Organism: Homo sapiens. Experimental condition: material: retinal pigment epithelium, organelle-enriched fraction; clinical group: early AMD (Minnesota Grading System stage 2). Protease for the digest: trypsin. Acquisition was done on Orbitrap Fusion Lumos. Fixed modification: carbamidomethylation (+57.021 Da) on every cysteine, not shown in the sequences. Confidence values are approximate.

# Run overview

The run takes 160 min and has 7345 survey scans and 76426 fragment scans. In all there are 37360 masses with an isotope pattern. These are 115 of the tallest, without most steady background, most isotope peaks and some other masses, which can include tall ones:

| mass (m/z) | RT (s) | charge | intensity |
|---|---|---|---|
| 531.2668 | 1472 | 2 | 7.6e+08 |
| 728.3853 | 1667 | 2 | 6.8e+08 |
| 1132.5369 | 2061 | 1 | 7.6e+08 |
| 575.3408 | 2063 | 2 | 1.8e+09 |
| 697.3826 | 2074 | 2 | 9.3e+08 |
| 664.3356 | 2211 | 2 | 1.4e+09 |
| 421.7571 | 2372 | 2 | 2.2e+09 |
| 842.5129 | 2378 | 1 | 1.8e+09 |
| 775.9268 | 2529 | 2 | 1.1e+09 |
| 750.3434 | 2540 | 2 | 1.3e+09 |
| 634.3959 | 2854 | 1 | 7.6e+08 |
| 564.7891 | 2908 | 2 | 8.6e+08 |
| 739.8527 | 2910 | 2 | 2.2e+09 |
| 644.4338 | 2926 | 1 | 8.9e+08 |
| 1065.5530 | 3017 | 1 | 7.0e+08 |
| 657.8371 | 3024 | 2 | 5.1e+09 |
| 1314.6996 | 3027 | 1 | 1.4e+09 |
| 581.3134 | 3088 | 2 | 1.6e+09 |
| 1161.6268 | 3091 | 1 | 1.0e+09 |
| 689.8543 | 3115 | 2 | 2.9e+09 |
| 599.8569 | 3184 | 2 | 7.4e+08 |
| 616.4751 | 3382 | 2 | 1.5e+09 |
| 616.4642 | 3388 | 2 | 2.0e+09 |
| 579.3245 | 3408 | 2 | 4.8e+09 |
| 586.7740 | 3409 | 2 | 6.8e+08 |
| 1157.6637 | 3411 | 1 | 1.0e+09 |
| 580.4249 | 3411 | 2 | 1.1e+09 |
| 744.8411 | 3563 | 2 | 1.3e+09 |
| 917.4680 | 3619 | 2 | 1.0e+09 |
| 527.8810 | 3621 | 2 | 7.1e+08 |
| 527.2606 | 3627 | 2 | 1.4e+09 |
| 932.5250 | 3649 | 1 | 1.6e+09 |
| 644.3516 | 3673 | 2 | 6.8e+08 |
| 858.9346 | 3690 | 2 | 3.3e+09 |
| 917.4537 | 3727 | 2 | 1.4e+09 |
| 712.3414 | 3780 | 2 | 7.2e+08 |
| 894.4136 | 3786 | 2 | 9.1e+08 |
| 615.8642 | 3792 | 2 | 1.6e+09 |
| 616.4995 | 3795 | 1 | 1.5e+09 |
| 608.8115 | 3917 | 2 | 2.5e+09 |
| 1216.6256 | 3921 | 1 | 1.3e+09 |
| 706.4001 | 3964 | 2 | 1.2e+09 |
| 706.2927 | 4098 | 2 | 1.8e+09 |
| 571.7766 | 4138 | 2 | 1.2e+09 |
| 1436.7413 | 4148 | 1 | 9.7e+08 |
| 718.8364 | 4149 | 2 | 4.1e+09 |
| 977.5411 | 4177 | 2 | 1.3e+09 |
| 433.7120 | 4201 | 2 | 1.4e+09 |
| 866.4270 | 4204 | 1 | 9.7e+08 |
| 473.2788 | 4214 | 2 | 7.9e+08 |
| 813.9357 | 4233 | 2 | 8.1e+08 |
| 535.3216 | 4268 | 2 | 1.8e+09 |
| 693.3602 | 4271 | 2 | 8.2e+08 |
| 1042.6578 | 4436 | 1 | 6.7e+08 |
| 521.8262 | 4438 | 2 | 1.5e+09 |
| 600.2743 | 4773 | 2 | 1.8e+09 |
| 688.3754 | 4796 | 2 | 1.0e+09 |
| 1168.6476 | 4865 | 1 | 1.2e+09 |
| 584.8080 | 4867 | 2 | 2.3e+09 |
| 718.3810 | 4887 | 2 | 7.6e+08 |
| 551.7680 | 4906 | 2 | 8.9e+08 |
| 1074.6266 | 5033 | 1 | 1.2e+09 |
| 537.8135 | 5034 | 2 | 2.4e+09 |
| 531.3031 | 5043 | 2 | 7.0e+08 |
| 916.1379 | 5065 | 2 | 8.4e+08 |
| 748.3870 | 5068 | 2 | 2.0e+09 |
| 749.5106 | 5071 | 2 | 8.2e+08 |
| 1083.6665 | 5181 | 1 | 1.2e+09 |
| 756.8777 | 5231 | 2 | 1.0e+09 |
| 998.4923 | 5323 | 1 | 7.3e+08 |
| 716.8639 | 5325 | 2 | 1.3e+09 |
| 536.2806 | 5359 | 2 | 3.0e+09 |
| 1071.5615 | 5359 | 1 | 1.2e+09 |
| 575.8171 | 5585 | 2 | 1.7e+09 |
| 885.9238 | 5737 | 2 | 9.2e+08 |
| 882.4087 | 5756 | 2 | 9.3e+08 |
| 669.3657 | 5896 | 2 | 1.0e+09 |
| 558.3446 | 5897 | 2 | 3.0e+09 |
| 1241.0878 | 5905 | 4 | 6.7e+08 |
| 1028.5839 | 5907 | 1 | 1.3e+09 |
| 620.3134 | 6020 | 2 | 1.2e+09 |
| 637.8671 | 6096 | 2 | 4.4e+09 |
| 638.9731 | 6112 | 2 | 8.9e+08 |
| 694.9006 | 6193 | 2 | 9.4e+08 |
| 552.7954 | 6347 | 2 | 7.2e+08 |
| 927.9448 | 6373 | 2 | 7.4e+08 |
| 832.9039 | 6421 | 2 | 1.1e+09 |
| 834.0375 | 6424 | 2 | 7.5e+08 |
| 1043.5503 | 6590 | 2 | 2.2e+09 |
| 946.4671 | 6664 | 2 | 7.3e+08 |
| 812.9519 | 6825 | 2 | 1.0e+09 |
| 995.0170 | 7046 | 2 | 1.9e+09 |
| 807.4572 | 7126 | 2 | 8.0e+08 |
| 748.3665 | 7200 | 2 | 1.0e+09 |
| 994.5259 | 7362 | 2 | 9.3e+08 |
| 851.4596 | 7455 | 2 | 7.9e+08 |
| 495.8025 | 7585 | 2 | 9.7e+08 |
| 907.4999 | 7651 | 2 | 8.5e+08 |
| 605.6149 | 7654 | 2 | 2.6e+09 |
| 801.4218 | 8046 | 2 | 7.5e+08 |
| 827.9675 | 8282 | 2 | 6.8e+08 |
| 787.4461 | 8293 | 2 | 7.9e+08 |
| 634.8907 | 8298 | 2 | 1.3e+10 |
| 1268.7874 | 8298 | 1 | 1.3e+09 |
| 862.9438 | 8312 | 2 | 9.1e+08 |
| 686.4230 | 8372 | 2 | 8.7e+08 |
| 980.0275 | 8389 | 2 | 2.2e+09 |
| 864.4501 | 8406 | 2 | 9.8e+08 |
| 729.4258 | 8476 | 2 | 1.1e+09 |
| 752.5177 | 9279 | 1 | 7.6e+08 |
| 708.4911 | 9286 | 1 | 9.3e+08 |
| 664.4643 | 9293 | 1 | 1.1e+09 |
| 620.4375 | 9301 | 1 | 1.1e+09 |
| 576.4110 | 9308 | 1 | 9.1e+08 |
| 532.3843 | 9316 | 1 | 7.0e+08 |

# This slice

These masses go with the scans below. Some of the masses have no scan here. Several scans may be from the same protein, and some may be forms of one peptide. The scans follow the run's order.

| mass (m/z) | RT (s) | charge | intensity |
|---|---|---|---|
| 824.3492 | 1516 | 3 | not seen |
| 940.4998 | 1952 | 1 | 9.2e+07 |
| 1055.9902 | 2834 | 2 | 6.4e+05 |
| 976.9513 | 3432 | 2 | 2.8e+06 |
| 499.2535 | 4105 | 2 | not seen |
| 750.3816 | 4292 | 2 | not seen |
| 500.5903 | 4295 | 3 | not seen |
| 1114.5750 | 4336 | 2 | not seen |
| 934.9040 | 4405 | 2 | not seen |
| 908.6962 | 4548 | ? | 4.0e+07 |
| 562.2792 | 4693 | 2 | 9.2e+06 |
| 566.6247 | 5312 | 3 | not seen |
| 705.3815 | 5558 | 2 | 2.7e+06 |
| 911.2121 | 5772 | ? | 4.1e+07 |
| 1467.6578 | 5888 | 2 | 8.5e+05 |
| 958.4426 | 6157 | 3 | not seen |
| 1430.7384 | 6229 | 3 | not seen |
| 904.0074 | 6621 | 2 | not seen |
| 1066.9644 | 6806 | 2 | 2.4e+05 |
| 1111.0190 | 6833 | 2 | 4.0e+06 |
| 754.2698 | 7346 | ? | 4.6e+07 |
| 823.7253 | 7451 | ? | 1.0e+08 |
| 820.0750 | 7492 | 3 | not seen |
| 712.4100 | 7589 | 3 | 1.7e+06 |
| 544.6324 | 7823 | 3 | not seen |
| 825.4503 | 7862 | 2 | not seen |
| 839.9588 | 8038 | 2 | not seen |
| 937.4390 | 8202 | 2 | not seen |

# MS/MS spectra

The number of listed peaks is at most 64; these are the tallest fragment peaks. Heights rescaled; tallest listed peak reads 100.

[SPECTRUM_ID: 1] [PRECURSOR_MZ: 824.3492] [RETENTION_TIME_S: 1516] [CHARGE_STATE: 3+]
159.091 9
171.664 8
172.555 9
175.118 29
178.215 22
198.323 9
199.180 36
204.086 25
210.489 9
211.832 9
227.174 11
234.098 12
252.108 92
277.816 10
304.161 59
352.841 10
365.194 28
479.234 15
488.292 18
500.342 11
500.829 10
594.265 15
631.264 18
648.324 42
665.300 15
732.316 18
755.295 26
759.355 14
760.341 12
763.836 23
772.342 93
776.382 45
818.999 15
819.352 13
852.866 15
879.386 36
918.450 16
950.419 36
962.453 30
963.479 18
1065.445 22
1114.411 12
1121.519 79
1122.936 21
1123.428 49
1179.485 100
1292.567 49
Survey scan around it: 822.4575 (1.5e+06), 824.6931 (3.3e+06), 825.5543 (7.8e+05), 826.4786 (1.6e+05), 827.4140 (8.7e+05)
Peak identities: 175.118 is y1 +R; 488.292 is y4 +ANK; 648.324 is y5 +C; 776.382 is y6 +Q; 962.453 is y7 +W; 1292.567 is y10 +SNE; 1122.936 is y17^2+; 227.174 is b2 +LL; 755.295 is b12^2+; 759.355 is y6-17; 594.265 is y9-18^2+; 1114.411 is y17-17^2+; 199.180 is a2; 159.091 is Imm-W; 1123.428 is y17^2+ isotope
Potential peptides:
- LLCENHHCDSNEWQCANKR, 0.90

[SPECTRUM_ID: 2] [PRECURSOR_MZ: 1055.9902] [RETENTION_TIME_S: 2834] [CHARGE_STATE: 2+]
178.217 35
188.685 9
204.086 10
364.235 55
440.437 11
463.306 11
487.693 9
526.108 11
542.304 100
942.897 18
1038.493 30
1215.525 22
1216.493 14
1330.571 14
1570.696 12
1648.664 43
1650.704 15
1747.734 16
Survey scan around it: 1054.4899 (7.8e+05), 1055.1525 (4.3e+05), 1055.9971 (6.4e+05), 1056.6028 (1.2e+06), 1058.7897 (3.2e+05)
Peak identities: 542.304 is y5; 1215.525 is y12; 1330.571 is y13 +N[Deamidated]; 1648.664 is y16 +NGF; 1747.734 is y17 +V; 942.897 is y18^2+ +H; 364.235 is b3 +ILH; 463.306 is b4 +V
Potential peptides:
- ILHVNGFN[Deamidated]GEGGEEDPQAAR, 0.75
- ILHVN[Deamidated]GFNGEGGEEDPQAAR, 0.10
Localization is not certain.

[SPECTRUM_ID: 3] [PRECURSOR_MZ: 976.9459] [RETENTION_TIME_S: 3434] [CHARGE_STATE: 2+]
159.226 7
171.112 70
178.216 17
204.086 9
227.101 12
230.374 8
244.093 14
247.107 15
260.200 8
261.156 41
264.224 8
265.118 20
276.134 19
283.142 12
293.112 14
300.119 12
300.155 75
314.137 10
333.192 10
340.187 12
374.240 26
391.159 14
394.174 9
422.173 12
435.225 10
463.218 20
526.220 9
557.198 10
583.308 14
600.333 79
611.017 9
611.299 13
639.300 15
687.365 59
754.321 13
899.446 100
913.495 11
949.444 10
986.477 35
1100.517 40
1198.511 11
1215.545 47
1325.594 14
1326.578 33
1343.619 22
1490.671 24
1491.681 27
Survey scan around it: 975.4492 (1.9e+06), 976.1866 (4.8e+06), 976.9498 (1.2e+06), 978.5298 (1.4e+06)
Peak identities: 261.156 is y2 +NK; 374.240 is y3 +L; 600.333 is y5 +PE; 687.365 is y6 +S; 899.446 is y8 +PD; 986.477 is y9 +S; 1100.517 is y10 +N; 1215.545 is y11 +D; 1490.671 is y13 +FQ; 171.112 is b2 +AV; 300.155 is b3 +E; 463.218 is b4 +Y; 583.308 is y5-17; 1198.511 is y11-17; 1325.594 is y12-18; 1326.578 is y12-17; 435.225 is a4; 227.101 is internal PE; 244.093 is internal QD; 265.118 is internal EY-28; 276.134 is internal FQ; 293.112 is internal EY; 300.119 is internal SPD; 340.187 is internal PEL; 391.159 is internal FQD; 639.300 is internal PDSPEL; 1491.681 is y13 isotope
Potential peptides:
- AVEYFQDNSPDSPELNK, 0.99

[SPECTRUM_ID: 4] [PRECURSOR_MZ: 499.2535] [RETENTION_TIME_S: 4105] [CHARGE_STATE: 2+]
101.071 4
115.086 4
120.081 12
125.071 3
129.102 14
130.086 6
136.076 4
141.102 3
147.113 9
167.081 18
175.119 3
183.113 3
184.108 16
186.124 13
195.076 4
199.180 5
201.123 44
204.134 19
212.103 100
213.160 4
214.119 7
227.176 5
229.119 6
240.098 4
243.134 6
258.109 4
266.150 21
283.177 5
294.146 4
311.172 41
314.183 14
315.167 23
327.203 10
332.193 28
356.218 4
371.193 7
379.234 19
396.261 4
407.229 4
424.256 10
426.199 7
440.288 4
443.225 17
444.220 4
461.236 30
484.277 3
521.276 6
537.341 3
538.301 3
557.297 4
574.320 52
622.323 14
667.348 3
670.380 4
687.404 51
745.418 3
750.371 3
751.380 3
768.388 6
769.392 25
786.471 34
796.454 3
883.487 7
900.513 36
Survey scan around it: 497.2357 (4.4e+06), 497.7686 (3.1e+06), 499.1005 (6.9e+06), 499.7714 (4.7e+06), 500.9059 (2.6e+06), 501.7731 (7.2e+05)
Peak identities: 147.113 is y1 +K; 521.276 is y4 +CTI; 622.323 is y5 +T; 769.392 is y6 +F; 229.119 is b2 +DL; 129.102 is y1-18; 130.086 is y1-17; 751.380 is y6-18; 201.123 is a2; 120.081 is Imm-F
Potential peptides:
- DLFTCTIK, 0.90

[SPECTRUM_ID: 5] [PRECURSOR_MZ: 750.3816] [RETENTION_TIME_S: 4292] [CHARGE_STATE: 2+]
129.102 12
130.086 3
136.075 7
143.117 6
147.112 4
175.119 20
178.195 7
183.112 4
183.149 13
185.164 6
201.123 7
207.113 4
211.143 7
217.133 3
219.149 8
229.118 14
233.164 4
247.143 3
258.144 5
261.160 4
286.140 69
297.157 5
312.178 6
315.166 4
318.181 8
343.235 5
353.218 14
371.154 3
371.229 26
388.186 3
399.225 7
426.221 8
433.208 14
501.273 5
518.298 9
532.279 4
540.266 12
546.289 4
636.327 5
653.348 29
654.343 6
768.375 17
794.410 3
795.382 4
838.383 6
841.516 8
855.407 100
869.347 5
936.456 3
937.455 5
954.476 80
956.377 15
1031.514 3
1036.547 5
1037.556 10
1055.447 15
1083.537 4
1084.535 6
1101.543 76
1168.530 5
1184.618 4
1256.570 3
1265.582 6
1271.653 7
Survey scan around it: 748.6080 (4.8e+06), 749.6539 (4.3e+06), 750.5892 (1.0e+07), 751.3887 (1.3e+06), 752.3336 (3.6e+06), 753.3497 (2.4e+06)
Peak identities: 175.119 is y1 +R; 312.178 is y2 +H; 426.221 is y4 +GG; 540.266 is y5 +N; 653.348 is y6 +L; 768.375 is y7 +D; 855.407 is y8 +S; 954.476 is y9 +V; 1101.543 is y10 +F; 1271.653 is y12 +GL; 636.327 is y12^2+; 229.118 is b2 +LD; 286.140 is b3 +G; 399.225 is b4 +L; 546.289 is b5 +F; 838.383 is y8-17; 937.455 is y9-17; 1083.537 is y10-18; 201.123 is a2; 258.144 is a3; 371.229 is a4; 518.298 is a5; 219.149 is internal FV-28; 233.164 is internal LF-28; 247.143 is internal FV; 261.160 is internal LF; 318.181 is internal GLF; 433.208 is internal DGLF
Potential peptides:
- LDGLFVSDLNGGHR, 0.99

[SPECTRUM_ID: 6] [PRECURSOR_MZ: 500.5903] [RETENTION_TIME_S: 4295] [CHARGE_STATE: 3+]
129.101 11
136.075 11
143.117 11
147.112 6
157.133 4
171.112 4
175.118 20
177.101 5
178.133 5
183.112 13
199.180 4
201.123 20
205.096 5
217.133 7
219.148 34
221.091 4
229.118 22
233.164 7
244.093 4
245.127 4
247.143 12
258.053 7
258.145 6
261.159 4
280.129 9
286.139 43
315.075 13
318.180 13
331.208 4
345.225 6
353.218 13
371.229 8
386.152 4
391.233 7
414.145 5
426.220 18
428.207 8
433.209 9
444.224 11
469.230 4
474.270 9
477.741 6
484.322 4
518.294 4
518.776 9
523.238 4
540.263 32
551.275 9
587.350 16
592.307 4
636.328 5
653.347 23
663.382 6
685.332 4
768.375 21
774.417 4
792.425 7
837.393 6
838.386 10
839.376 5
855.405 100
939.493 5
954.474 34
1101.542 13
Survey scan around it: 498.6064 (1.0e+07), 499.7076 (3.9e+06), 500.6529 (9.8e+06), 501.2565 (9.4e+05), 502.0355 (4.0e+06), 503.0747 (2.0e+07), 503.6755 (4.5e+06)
Same neutral mass as scan 5, at another charge and at about the same time. The peaks in common include that scan's y4, y5, y6, y7, y8, y9, y10 and y12^2+.
Peak identities: 175.118 is y1 +R; 426.220 is y4 +GGH; 540.263 is y5 +N; 653.347 is y6 +L; 768.375 is y7 +D; 855.405 is y8 +S; 428.207 is y8^2+; 954.474 is y9 +V; 477.741 is y9^2+; 1101.542 is y10 +F; 551.275 is y10^2+; 636.328 is y12^2+ +GL; 229.118 is b2 +LD; 286.139 is b3 +G; 523.238 is y5-17; 837.393 is y8-18; 838.386 is y8-17; 469.230 is y9-17^2+; 685.332 is y13-17^2+; 201.123 is a2; 258.145 is a3; 143.117 is internal GL-28; 171.112 is internal GL; 219.148 is internal FV-28; 233.164 is internal LF-28; 247.143 is internal FV; 261.159 is internal LF; 318.180 is internal GLF; 433.209 is internal DGLF
Potential peptides:
- LDGLFVSDLNGGHR, 0.99

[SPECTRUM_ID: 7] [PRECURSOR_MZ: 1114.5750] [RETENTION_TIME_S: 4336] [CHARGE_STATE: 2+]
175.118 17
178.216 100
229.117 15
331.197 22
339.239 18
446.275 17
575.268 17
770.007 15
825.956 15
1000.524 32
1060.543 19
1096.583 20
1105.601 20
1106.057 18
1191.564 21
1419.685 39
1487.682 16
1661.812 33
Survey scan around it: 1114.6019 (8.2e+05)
Peak identities: 446.275 is y4; 1060.543 is y9; 1191.564 is y10 +M; 1419.685 is y12 +VE; 1661.812 is y14 +EI; 1000.524 is y17^2+ +PIK; 229.117 is b2 +EV; 1106.057 is p-17^2+; 339.239 is internal PIK
Potential peptides:
- EVPIKEIVEMNEIEEGKNK, 0.90

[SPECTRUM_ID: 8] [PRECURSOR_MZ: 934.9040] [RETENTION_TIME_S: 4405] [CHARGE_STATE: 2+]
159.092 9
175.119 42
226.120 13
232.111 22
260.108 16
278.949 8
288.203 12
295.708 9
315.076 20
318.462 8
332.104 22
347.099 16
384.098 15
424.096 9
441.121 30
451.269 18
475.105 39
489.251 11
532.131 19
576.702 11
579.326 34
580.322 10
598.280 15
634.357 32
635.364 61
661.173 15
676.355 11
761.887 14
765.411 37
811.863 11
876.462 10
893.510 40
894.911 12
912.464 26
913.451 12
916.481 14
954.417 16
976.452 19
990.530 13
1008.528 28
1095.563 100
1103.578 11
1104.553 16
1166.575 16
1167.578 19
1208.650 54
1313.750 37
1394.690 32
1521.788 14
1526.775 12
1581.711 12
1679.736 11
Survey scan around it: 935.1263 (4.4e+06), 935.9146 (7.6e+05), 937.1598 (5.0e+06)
Peak identities: 175.119 is y1 +R; 288.203 is y2 +I; 451.269 is y3 +Y; 579.326 is y4 +Q; 765.411 is y5 +W; 893.510 is y6 +K; 1008.528 is y7 +D; 1095.563 is y8 +S; 1208.650 is y9 +I; 1394.690 is y11 +GE; 315.076 is b3 +CGN[Ammonia-loss]; 475.105 is b4 +C; 532.131 is b5 +G; 661.173 is b6 +E; 876.462 is y6-17; 990.530 is y7-18; 159.092 is Imm-W
Potential peptides:
- CGN[Ammonia-loss]CGEISDKWQYIR, 0.75

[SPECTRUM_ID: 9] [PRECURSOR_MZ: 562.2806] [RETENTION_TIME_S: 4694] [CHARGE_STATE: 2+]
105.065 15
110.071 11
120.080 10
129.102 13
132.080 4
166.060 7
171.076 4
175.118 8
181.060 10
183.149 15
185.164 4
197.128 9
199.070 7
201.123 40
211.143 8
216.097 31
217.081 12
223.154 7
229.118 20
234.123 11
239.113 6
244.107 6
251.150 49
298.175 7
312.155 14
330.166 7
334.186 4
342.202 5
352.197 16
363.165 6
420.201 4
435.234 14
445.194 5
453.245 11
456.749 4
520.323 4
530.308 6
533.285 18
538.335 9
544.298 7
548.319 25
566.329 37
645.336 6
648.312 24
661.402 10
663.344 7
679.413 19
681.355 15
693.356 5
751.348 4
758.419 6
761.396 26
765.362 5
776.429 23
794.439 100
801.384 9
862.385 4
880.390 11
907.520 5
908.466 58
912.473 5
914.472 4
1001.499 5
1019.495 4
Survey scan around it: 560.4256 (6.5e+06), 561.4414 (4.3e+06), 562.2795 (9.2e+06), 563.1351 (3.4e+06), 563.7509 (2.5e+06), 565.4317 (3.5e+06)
Peak identities: 175.118 is y1 +R; 420.201 is y3 +NM; 533.285 is y4 +L; 648.312 is y5 +D; 761.396 is y6 +L; 908.466 is y7 +F; 216.097 is b2 +SQ; 363.165 is b3 +F; 1019.495 is y8-17; 199.070 is b2-17; 342.202 is internal LDL; 120.080 is Imm-F
Potential peptides:
- SQFLDLNMR, 0.99

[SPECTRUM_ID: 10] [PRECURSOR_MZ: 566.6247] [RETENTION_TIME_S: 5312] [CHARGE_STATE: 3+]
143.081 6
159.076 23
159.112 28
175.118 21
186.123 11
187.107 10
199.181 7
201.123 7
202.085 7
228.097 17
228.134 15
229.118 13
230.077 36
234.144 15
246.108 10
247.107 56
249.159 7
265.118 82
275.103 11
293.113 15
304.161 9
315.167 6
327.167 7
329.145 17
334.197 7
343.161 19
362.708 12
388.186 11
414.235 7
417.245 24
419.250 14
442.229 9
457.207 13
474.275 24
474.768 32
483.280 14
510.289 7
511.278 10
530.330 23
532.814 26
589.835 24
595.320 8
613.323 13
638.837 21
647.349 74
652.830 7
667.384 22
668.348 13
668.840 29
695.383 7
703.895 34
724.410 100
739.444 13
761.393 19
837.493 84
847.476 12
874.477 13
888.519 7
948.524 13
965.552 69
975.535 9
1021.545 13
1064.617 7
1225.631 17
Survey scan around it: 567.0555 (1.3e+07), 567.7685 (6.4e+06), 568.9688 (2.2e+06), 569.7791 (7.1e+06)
Peak identities: 234.144 is y2 +SK; 510.289 is y4 +YL; 647.349 is y5 +H; 761.393 is y6 +N; 874.477 is y7 +L; 1021.545 is y8 +F; 511.278 is y8^2+; 1225.631 is y10 +GF; 613.323 is y10^2+; 159.076 is b2 +SA; 246.108 is b3 +S; 668.348 is y11-18^2+; 668.840 is y11-17^2+; 228.097 is b3-18; 327.167 is b4-18; 315.167 is internal SVQ
Potential peptides:
- SASVQGFFLNHYLSK, 0.99
Further peaks fit a co-eluting peptide: EYLDNVQLGHILER (3+), giving 175.118 is y1; 293.113 is b2; 304.161 is y2; 417.245 is y3; 530.330 is y4; 667.384 is y5; 724.410 is y6; 837.493 is y7; 965.552 is y8; 1064.617 is y9

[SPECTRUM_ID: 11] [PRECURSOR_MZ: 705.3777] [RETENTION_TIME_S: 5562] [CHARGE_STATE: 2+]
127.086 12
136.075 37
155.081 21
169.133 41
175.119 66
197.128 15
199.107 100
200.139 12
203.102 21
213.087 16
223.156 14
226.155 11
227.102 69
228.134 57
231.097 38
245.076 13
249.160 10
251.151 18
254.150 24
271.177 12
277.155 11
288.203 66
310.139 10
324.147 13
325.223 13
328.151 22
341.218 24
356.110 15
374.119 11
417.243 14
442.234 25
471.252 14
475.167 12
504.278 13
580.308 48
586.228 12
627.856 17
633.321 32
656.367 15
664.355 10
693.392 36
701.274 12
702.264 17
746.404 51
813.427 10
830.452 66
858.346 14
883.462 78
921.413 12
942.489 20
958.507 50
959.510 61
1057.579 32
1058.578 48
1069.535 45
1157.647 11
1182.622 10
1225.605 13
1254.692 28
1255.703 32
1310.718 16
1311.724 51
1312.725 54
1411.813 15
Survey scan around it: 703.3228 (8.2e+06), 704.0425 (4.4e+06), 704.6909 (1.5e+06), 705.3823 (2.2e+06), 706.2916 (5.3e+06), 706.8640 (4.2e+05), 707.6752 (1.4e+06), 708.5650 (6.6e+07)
Peak identities: 175.119 is y1 +R; 504.278 is y4 +ITD; 633.321 is y5 +E; 746.404 is y6 +L; 883.462 is y7 +H; 442.234 is y7^2+; 1069.535 is y8 +W; 1182.622 is y9 +L; 228.134 is b2 +IN; 341.218 is b3 +L; 664.355 is b5 +WH; 200.139 is a2
Potential peptides:
- INLWHLEITDR, 0.99

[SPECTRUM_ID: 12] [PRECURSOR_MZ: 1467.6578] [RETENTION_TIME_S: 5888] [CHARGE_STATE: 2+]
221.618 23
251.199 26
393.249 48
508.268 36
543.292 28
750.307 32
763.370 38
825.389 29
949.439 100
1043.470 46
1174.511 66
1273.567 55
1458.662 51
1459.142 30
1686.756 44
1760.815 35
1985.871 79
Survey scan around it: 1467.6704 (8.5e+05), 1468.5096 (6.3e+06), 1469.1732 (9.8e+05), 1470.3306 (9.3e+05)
Peak identities: 393.249 is y3 +FVK; 508.268 is y4 +D; 825.389 is y7 +TTD; 1043.470 is y9 +SM; 1174.511 is y10 +M; 1273.567 is y11 +V; 1686.756 is y15; 1985.871 is y18 +PSD; 543.292 is b6; 763.370 is b8 +GY; 949.439 is b10 +GE; 1760.815 is b18; 1458.662 is p-18^2+; 1459.142 is p-17^2+
Potential peptides:
- SKGGNVGYGEPSDQADVVMSMTTDDFVK, 0.90

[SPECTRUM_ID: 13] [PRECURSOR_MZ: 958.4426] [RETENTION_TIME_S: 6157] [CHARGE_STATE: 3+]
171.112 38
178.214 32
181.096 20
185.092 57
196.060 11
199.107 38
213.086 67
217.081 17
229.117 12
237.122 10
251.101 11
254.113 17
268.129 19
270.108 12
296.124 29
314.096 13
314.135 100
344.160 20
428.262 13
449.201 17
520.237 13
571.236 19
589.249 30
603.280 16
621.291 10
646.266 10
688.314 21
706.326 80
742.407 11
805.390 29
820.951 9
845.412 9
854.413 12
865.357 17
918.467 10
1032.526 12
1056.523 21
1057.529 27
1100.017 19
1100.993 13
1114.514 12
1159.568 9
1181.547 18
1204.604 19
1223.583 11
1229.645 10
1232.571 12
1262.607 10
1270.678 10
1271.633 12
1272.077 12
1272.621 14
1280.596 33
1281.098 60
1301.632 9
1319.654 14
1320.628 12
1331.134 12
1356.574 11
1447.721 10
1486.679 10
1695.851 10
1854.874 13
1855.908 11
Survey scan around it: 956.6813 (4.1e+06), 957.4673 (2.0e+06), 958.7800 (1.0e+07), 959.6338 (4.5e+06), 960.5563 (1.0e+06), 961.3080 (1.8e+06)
Peak identities: 706.326 is y6; 805.390 is y7 +V; 918.467 is y8 +L; 1032.526 is y9 +N; 1204.604 is y11 +TA; 1319.654 is y12 +D; 1447.721 is y13 +K; 1695.851 is y15 +TF; 1056.523 is y19^2+; 1100.017 is y20^2+ +S; 1181.547 is y21^2+ +Y; 1280.596 is y23^2+ +PT; 1331.134 is y24^2+ +T; 213.086 is b2 +DP; 314.135 is b3 +T; 229.117 is y2-18; 688.314 is y6-18; 1301.632 is y12-18; 1223.583 is y22-17^2+; 1272.077 is y23-17^2+; 296.124 is b3-18; 185.092 is a2; 171.112 is internal PT-28; 181.096 is internal PT-18; 199.107 is internal PT; 217.081 is internal DT; 251.101 is internal YS; 449.201 is internal PTYS; 520.237 is internal PTYSA; 621.291 is internal PTYSAT; 1281.098 is y23^2+ isotope
Potential peptides:
- DPTPTYSATEDTFKDTANLVKEDSEV, 0.99

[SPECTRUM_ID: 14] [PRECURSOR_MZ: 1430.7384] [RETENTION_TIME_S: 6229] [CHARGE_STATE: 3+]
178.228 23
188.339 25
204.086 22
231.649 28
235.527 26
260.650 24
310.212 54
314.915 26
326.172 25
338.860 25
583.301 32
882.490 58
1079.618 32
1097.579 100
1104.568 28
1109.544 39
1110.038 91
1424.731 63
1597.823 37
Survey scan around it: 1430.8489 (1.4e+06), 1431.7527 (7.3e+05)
Peak identities: 1104.568 is y10; 1109.544 is y21^2+; 583.301 is b5; 882.490 is b8 +TVV; 1097.579 is b10 +SQ; 1424.731 is b13 +PTE; 310.212 is internal PVL; 326.172 is internal PEV; 1110.038 is y21^2+ isotope
Potential peptides:
- KEPEVTVVSQPTEPQPVLIPSININSDSGENKEEIGSLSK picked at isotope +1, 0.60

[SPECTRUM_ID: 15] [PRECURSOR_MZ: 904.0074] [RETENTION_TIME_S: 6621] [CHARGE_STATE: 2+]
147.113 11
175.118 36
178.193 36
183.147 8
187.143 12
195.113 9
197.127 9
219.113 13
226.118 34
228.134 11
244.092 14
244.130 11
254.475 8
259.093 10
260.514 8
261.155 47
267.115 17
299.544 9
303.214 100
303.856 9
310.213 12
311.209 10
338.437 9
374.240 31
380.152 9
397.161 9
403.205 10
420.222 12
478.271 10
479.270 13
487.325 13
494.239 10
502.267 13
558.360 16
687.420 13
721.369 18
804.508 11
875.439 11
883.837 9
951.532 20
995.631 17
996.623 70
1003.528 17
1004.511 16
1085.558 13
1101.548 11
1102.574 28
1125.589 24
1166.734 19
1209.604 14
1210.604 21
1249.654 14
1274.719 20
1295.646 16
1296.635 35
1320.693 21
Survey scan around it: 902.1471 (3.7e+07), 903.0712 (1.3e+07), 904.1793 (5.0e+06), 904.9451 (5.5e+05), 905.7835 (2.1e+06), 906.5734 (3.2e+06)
Peak identities: 147.113 is y1 +K; 261.155 is y2 +N; 374.240 is y3 +L; 487.325 is y4 +I; 558.360 is y5 +A; 804.508 is y7 +VF; 1274.719 is y11; 420.222 is b3 +KYQ; 1003.528 is b8; 502.267 is b8^2+; 1102.574 is b9 +V; 1249.654 is b10 +F; 1320.693 is b11 +A; 244.130 is y2-17; 403.205 is b3-17; 1085.558 is b9-17
Potential peptides:
- KYQILNNEVFAILNK, 0.99

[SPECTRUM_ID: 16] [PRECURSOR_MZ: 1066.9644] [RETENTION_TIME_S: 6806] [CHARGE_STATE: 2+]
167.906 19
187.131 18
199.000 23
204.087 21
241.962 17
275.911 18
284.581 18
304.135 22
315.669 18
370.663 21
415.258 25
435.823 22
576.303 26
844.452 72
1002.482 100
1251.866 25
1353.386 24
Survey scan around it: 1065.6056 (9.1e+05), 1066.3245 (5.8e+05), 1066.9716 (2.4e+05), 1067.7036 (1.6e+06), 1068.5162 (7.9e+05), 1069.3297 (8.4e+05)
Peak identities: 576.303 is b5
Potential peptides:
- VFESINMDTNDMWLMMR, 0.25

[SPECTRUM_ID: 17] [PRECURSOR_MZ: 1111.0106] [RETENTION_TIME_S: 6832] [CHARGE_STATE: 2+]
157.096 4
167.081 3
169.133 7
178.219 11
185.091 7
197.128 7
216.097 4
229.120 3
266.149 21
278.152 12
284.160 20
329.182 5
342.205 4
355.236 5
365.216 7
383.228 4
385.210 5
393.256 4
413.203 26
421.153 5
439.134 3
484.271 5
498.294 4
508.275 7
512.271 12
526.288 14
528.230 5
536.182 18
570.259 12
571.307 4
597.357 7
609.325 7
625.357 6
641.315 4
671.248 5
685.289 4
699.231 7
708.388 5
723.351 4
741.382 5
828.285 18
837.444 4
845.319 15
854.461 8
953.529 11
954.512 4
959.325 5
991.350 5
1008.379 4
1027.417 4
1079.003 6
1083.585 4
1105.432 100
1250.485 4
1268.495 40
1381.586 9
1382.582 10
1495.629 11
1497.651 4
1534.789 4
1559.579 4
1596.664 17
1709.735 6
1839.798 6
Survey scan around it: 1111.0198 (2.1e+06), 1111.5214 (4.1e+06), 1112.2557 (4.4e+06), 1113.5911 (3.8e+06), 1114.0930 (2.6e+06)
Peak identities: 278.152 is y2 +MK; 570.259 is y4 +YE; 685.289 is y5 +D; 845.319 is y6 +C; 1008.379 is y7 +Y; 1105.432 is y8 +P; 1268.495 is y9 +Y; 1381.586 is y10 +L; 1495.629 is y11 +N; 1596.664 is y12 +T; 1709.735 is y13 +L; 197.128 is b2 +VP; 284.160 is b3 +S; 383.228 is b4 +V; 512.271 is b5 +E; 625.357 is b6 +L; 953.529 is b9 +TNL; 828.285 is y6-17; 991.350 is y7-17; 1250.485 is y9-18; 266.149 is b3-18; 365.216 is b4-18; 708.388 is b7-18; 169.133 is a2; 355.236 is a4; 597.357 is a6; 157.096 is internal PS-28; 167.081 is internal PS-18; 185.091 is internal PS; 216.097 is internal TN; 229.120 is internal VE; 329.182 is internal LTN; 342.205 is internal VEL; 413.203 is internal PSVE; 421.153 is internal PYC; 526.288 is internal PSVEL; 536.182 is internal PYCD; 1382.582 is y10 isotope
Potential peptides:
- VPSVELTNLYPYCDYEMK, 0.99

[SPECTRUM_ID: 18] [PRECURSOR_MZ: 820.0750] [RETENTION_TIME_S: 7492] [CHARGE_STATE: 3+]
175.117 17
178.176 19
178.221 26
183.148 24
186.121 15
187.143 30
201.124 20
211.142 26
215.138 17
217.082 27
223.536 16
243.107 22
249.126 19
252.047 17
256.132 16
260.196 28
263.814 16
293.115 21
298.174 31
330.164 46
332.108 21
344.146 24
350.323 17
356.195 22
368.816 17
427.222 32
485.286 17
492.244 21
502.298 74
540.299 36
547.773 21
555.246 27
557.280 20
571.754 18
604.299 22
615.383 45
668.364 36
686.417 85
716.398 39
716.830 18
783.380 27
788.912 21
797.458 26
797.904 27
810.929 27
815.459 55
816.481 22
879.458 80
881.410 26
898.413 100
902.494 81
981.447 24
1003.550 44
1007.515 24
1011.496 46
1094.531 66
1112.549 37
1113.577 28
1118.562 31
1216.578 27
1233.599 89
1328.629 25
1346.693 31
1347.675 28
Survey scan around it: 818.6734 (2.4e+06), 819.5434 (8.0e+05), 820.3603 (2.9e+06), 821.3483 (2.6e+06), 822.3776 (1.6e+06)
Peak identities: 260.196 is y2 +LK; 502.298 is y4 +NQ; 615.383 is y5 +L; 686.417 is y6 +A; 815.459 is y7 +E; 902.494 is y8 +S; 1003.550 is y9 +T; 1118.562 is y10 +D; 1233.599 is y11 +D; 1346.693 is y12 +L; 211.142 is b2 +PL; 298.174 is b3 +S; 427.222 is b4 +E; 540.299 is b5 +L; 668.364 is b6 +Q; 783.380 is b7 +D; 898.413 is b8 +D; 1011.496 is b9 +L; 1112.549 is b10 +T; 186.121 is y3-17^2+; 797.458 is y7-18; 1216.578 is y11-17; 1007.515 is y18-18^2+; 1094.531 is b10-18; 183.148 is a2; 187.143 is internal LT-28; 201.124 is internal LS; 215.138 is internal LT; 217.082 is internal SE; 243.107 is internal NQ; 330.164 is internal LSE; 332.108 is internal DDT; 344.146 is internal DDL
Potential peptides:
- PLSELQDDLTLDDTSEALNQLK, 0.99

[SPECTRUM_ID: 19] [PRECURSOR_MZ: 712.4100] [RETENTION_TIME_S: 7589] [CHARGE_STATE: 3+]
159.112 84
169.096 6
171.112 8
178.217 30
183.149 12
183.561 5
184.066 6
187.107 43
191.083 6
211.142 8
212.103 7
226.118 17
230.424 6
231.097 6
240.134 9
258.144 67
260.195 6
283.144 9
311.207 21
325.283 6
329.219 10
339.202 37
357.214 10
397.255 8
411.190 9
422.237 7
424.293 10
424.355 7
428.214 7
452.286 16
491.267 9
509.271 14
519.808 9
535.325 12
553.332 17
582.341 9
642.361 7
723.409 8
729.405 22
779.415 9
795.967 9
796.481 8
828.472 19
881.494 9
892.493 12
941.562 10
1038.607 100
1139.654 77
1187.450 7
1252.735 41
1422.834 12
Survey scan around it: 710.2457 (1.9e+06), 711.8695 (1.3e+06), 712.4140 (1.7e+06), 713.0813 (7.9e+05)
Peak identities: none
Potential peptides: unidentified

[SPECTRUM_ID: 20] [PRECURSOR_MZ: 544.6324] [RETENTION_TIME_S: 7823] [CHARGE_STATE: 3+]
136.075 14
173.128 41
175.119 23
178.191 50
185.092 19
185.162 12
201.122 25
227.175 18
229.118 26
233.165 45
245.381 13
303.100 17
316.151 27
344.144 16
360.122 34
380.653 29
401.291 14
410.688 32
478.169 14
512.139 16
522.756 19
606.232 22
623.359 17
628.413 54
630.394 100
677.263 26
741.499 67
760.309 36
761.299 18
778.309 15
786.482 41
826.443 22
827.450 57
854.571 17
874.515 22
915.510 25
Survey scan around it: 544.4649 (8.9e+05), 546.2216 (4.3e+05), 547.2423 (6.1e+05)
Peak identities: 175.119 is y1 +R; 401.291 is y3 +LL; 628.413 is y5 +NL; 741.499 is y6 +L; 854.571 is y7 +L; 478.169 is b5; 606.232 is b6 +Q; 677.263 is b7 +A; 778.309 is b8 +T; 760.309 is b8-18; 380.653 is b8-18^2+
Potential peptides:
- HD[Dehydrated]ADGQATLLNLLLR, 0.45
- HDAD[Dehydrated]GQATLLNLLLR, 0.45
Localization is not certain.

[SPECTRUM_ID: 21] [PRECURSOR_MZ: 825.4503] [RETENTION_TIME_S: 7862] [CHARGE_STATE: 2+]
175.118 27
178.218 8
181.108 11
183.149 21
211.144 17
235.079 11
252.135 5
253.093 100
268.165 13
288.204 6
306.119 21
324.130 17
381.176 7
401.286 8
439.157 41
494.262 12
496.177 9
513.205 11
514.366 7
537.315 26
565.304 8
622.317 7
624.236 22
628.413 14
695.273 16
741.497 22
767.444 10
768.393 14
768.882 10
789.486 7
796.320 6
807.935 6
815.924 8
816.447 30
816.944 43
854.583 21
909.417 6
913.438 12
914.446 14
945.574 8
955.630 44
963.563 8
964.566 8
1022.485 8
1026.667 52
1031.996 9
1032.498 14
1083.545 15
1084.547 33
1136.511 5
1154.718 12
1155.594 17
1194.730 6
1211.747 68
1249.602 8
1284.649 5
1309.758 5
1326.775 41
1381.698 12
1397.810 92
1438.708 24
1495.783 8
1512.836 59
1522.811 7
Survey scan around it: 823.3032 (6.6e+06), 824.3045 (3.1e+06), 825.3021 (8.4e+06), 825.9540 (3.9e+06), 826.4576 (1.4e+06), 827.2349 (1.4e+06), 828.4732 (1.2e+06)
Peak identities: 175.118 is y1 +R; 288.204 is y2 +L; 401.286 is y3 +L; 514.366 is y4 +L; 628.413 is y5 +N; 741.497 is y6 +L; 854.583 is y7 +L; 955.630 is y8 +T; 1026.667 is y9 +A; 1154.718 is y10 +Q; 1211.747 is y11 +G; 1326.775 is y12 +D; 1397.810 is y13 +A; 1512.836 is y14 +D; 253.093 is b2 +HD; 324.130 is b3 +A; 439.157 is b4 +D; 496.177 is b5 +G; 624.236 is b6 +Q; 695.273 is b7 +A; 796.320 is b8 +T; 1022.485 is b10 +LL; 235.079 is b2-18; 306.119 is b3-18; 816.447 is p-18^2+; 816.944 is p-17^2+
Potential peptides:
- HDADGQATLLNLLLR, 0.99

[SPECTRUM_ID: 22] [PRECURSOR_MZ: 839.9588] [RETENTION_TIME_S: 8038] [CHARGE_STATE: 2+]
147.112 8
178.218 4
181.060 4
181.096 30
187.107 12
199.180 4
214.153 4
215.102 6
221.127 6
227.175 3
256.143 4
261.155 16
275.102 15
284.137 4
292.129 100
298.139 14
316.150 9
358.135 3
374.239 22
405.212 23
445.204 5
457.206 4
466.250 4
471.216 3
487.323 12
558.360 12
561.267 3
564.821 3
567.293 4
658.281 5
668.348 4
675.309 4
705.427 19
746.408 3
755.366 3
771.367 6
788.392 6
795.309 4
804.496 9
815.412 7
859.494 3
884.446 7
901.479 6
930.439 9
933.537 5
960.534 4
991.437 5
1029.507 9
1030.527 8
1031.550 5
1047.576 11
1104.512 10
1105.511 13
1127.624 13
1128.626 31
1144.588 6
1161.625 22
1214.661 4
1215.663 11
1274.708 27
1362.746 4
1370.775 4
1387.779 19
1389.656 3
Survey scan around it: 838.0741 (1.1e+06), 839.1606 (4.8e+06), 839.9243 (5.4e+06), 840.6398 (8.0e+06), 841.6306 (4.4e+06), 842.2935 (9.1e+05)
Compared with scan 15, the neutral mass is about 128.10 Da lighter. The peaks in common include scan 15's y1, y2, y3, y4, y5, y7 and y11. Shifted by that mass: that scan's b3 to 292.129 (b2 here).
Peak identities: 147.112 is y1 +K; 261.155 is y2 +N; 374.239 is y3 +L; 487.323 is y4 +I; 558.360 is y5 +A; 705.427 is y6 +F; 804.496 is y7 +V; 933.537 is y8 +E; 1047.576 is y9 +N; 1161.625 is y10 +N; 1274.708 is y11 +L; 1387.779 is y12 +I; 292.129 is b2 +YQ; 405.212 is b3 +I; 1144.588 is y10-17; 1370.775 is y12-17; 275.102 is b2-17; 199.180 is internal IL-28; 227.175 is internal IL; 358.135 is internal NNE; 457.206 is internal NNEV; 471.216 is internal LNNE
Potential peptides:
- YQILNNEVFAILNK, 0.99

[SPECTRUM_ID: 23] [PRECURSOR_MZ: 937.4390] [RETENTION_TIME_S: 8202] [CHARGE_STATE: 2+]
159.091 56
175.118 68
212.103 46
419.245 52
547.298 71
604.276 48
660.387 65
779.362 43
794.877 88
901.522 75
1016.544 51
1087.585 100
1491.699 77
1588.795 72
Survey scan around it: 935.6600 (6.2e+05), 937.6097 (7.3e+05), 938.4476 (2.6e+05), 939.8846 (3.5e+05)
Peak identities: 175.118 is y1 +R; 419.245 is y3 +MI; 547.298 is y4 +Q; 660.387 is y5 +L; 901.522 is y7 +QL; 1016.544 is y8 +D; 1087.585 is y9 +A; 1491.699 is y12 +DCE; 794.877 is y13^2+ +P
Potential peptides:
- GDLPDCEADQLLQMIR, 0.99

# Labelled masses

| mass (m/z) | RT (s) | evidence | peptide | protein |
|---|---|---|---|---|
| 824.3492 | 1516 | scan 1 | LLCENHHCDSNEWQCANKR | LRP2 |
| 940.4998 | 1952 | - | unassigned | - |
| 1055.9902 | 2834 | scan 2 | ILHVNGFN[Deamidated]GEGGEEDPQAAR (site uncertain) | GNAS |
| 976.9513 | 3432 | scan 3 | AVEYFQDNSPDSPELNK | EXOC7 |
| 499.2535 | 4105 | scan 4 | DLFTCTIK | CAND1 |
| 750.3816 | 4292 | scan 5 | LDGLFVSDLNGGHR | LRP2 |
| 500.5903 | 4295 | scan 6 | LDGLFVSDLNGGHR | LRP2 |
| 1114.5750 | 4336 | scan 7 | EVPIKEIVEMNEIEEGKNK | SLK |
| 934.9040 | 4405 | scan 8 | CGN[Ammonia-loss]CGEISDKWQYIR (uncertain) | CZIB, if the peptide is right |
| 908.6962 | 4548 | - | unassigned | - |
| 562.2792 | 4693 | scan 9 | SQFLDLNMR | GNAT2 |
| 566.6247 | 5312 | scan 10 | SASVQGFFLNHYLSK | PTGR3 |
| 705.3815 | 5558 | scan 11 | INLWHLEITDR | PPP2R2A (or a close relative) |
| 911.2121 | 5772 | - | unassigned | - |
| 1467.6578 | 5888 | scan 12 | SKGGNVGYGEPSDQADVVMSMTTDDFVK | HSDL2 |
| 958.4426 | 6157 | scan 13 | DPTPTYSATEDTFKDTANLVKEDSEV | LRP2 |
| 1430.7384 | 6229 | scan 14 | KEPEVTVVSQPTEPQPVLIPSININSDSGENKEEIGSLSK picked at isotope +1 (uncertain) | SLK, if the peptide is right |
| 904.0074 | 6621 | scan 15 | KYQILNNEVFAILNK | CYFIP2 |
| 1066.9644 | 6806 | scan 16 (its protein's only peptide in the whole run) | VFESINMDTNDMWLMMR (only a guess) | C1GALT1C1, if the peptide is right (rests on one peptide) |
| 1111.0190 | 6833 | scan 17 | VPSVELTNLYPYCDYEMK | ITGB4 |
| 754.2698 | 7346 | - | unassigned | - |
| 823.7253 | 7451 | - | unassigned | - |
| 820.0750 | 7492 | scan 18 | PLSELQDDLTLDDTSEALNQLK | ARHGAP1 |
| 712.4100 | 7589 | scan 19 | unassigned | - |
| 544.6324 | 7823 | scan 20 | HD[Dehydrated]ADGQATLLNLLLR (site uncertain) | PSMD3 |
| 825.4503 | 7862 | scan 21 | HDADGQATLLNLLLR | PSMD3 |
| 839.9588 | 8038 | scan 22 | YQILNNEVFAILNK | CYFIP2 |
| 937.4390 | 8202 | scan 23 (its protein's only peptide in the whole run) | GDLPDCEADQLLQMIR | ATXN3 (rests on one peptide) |

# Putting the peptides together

- Scans 1, 5, 6 and 13: 3 peptides of Low-density lipoprotein receptor-related protein 2 (LRP2, P98164). These scans cover residues 3291-3304, 3587-3605 and 4630-4655 of its 4655 residues.
- Scans 15 and 22: 2 peptides of Cytoplasmic FMR1-interacting protein 2 (CYFIP2, Q96F07). These scans cover residues 1234-1248 of its 1278 residues.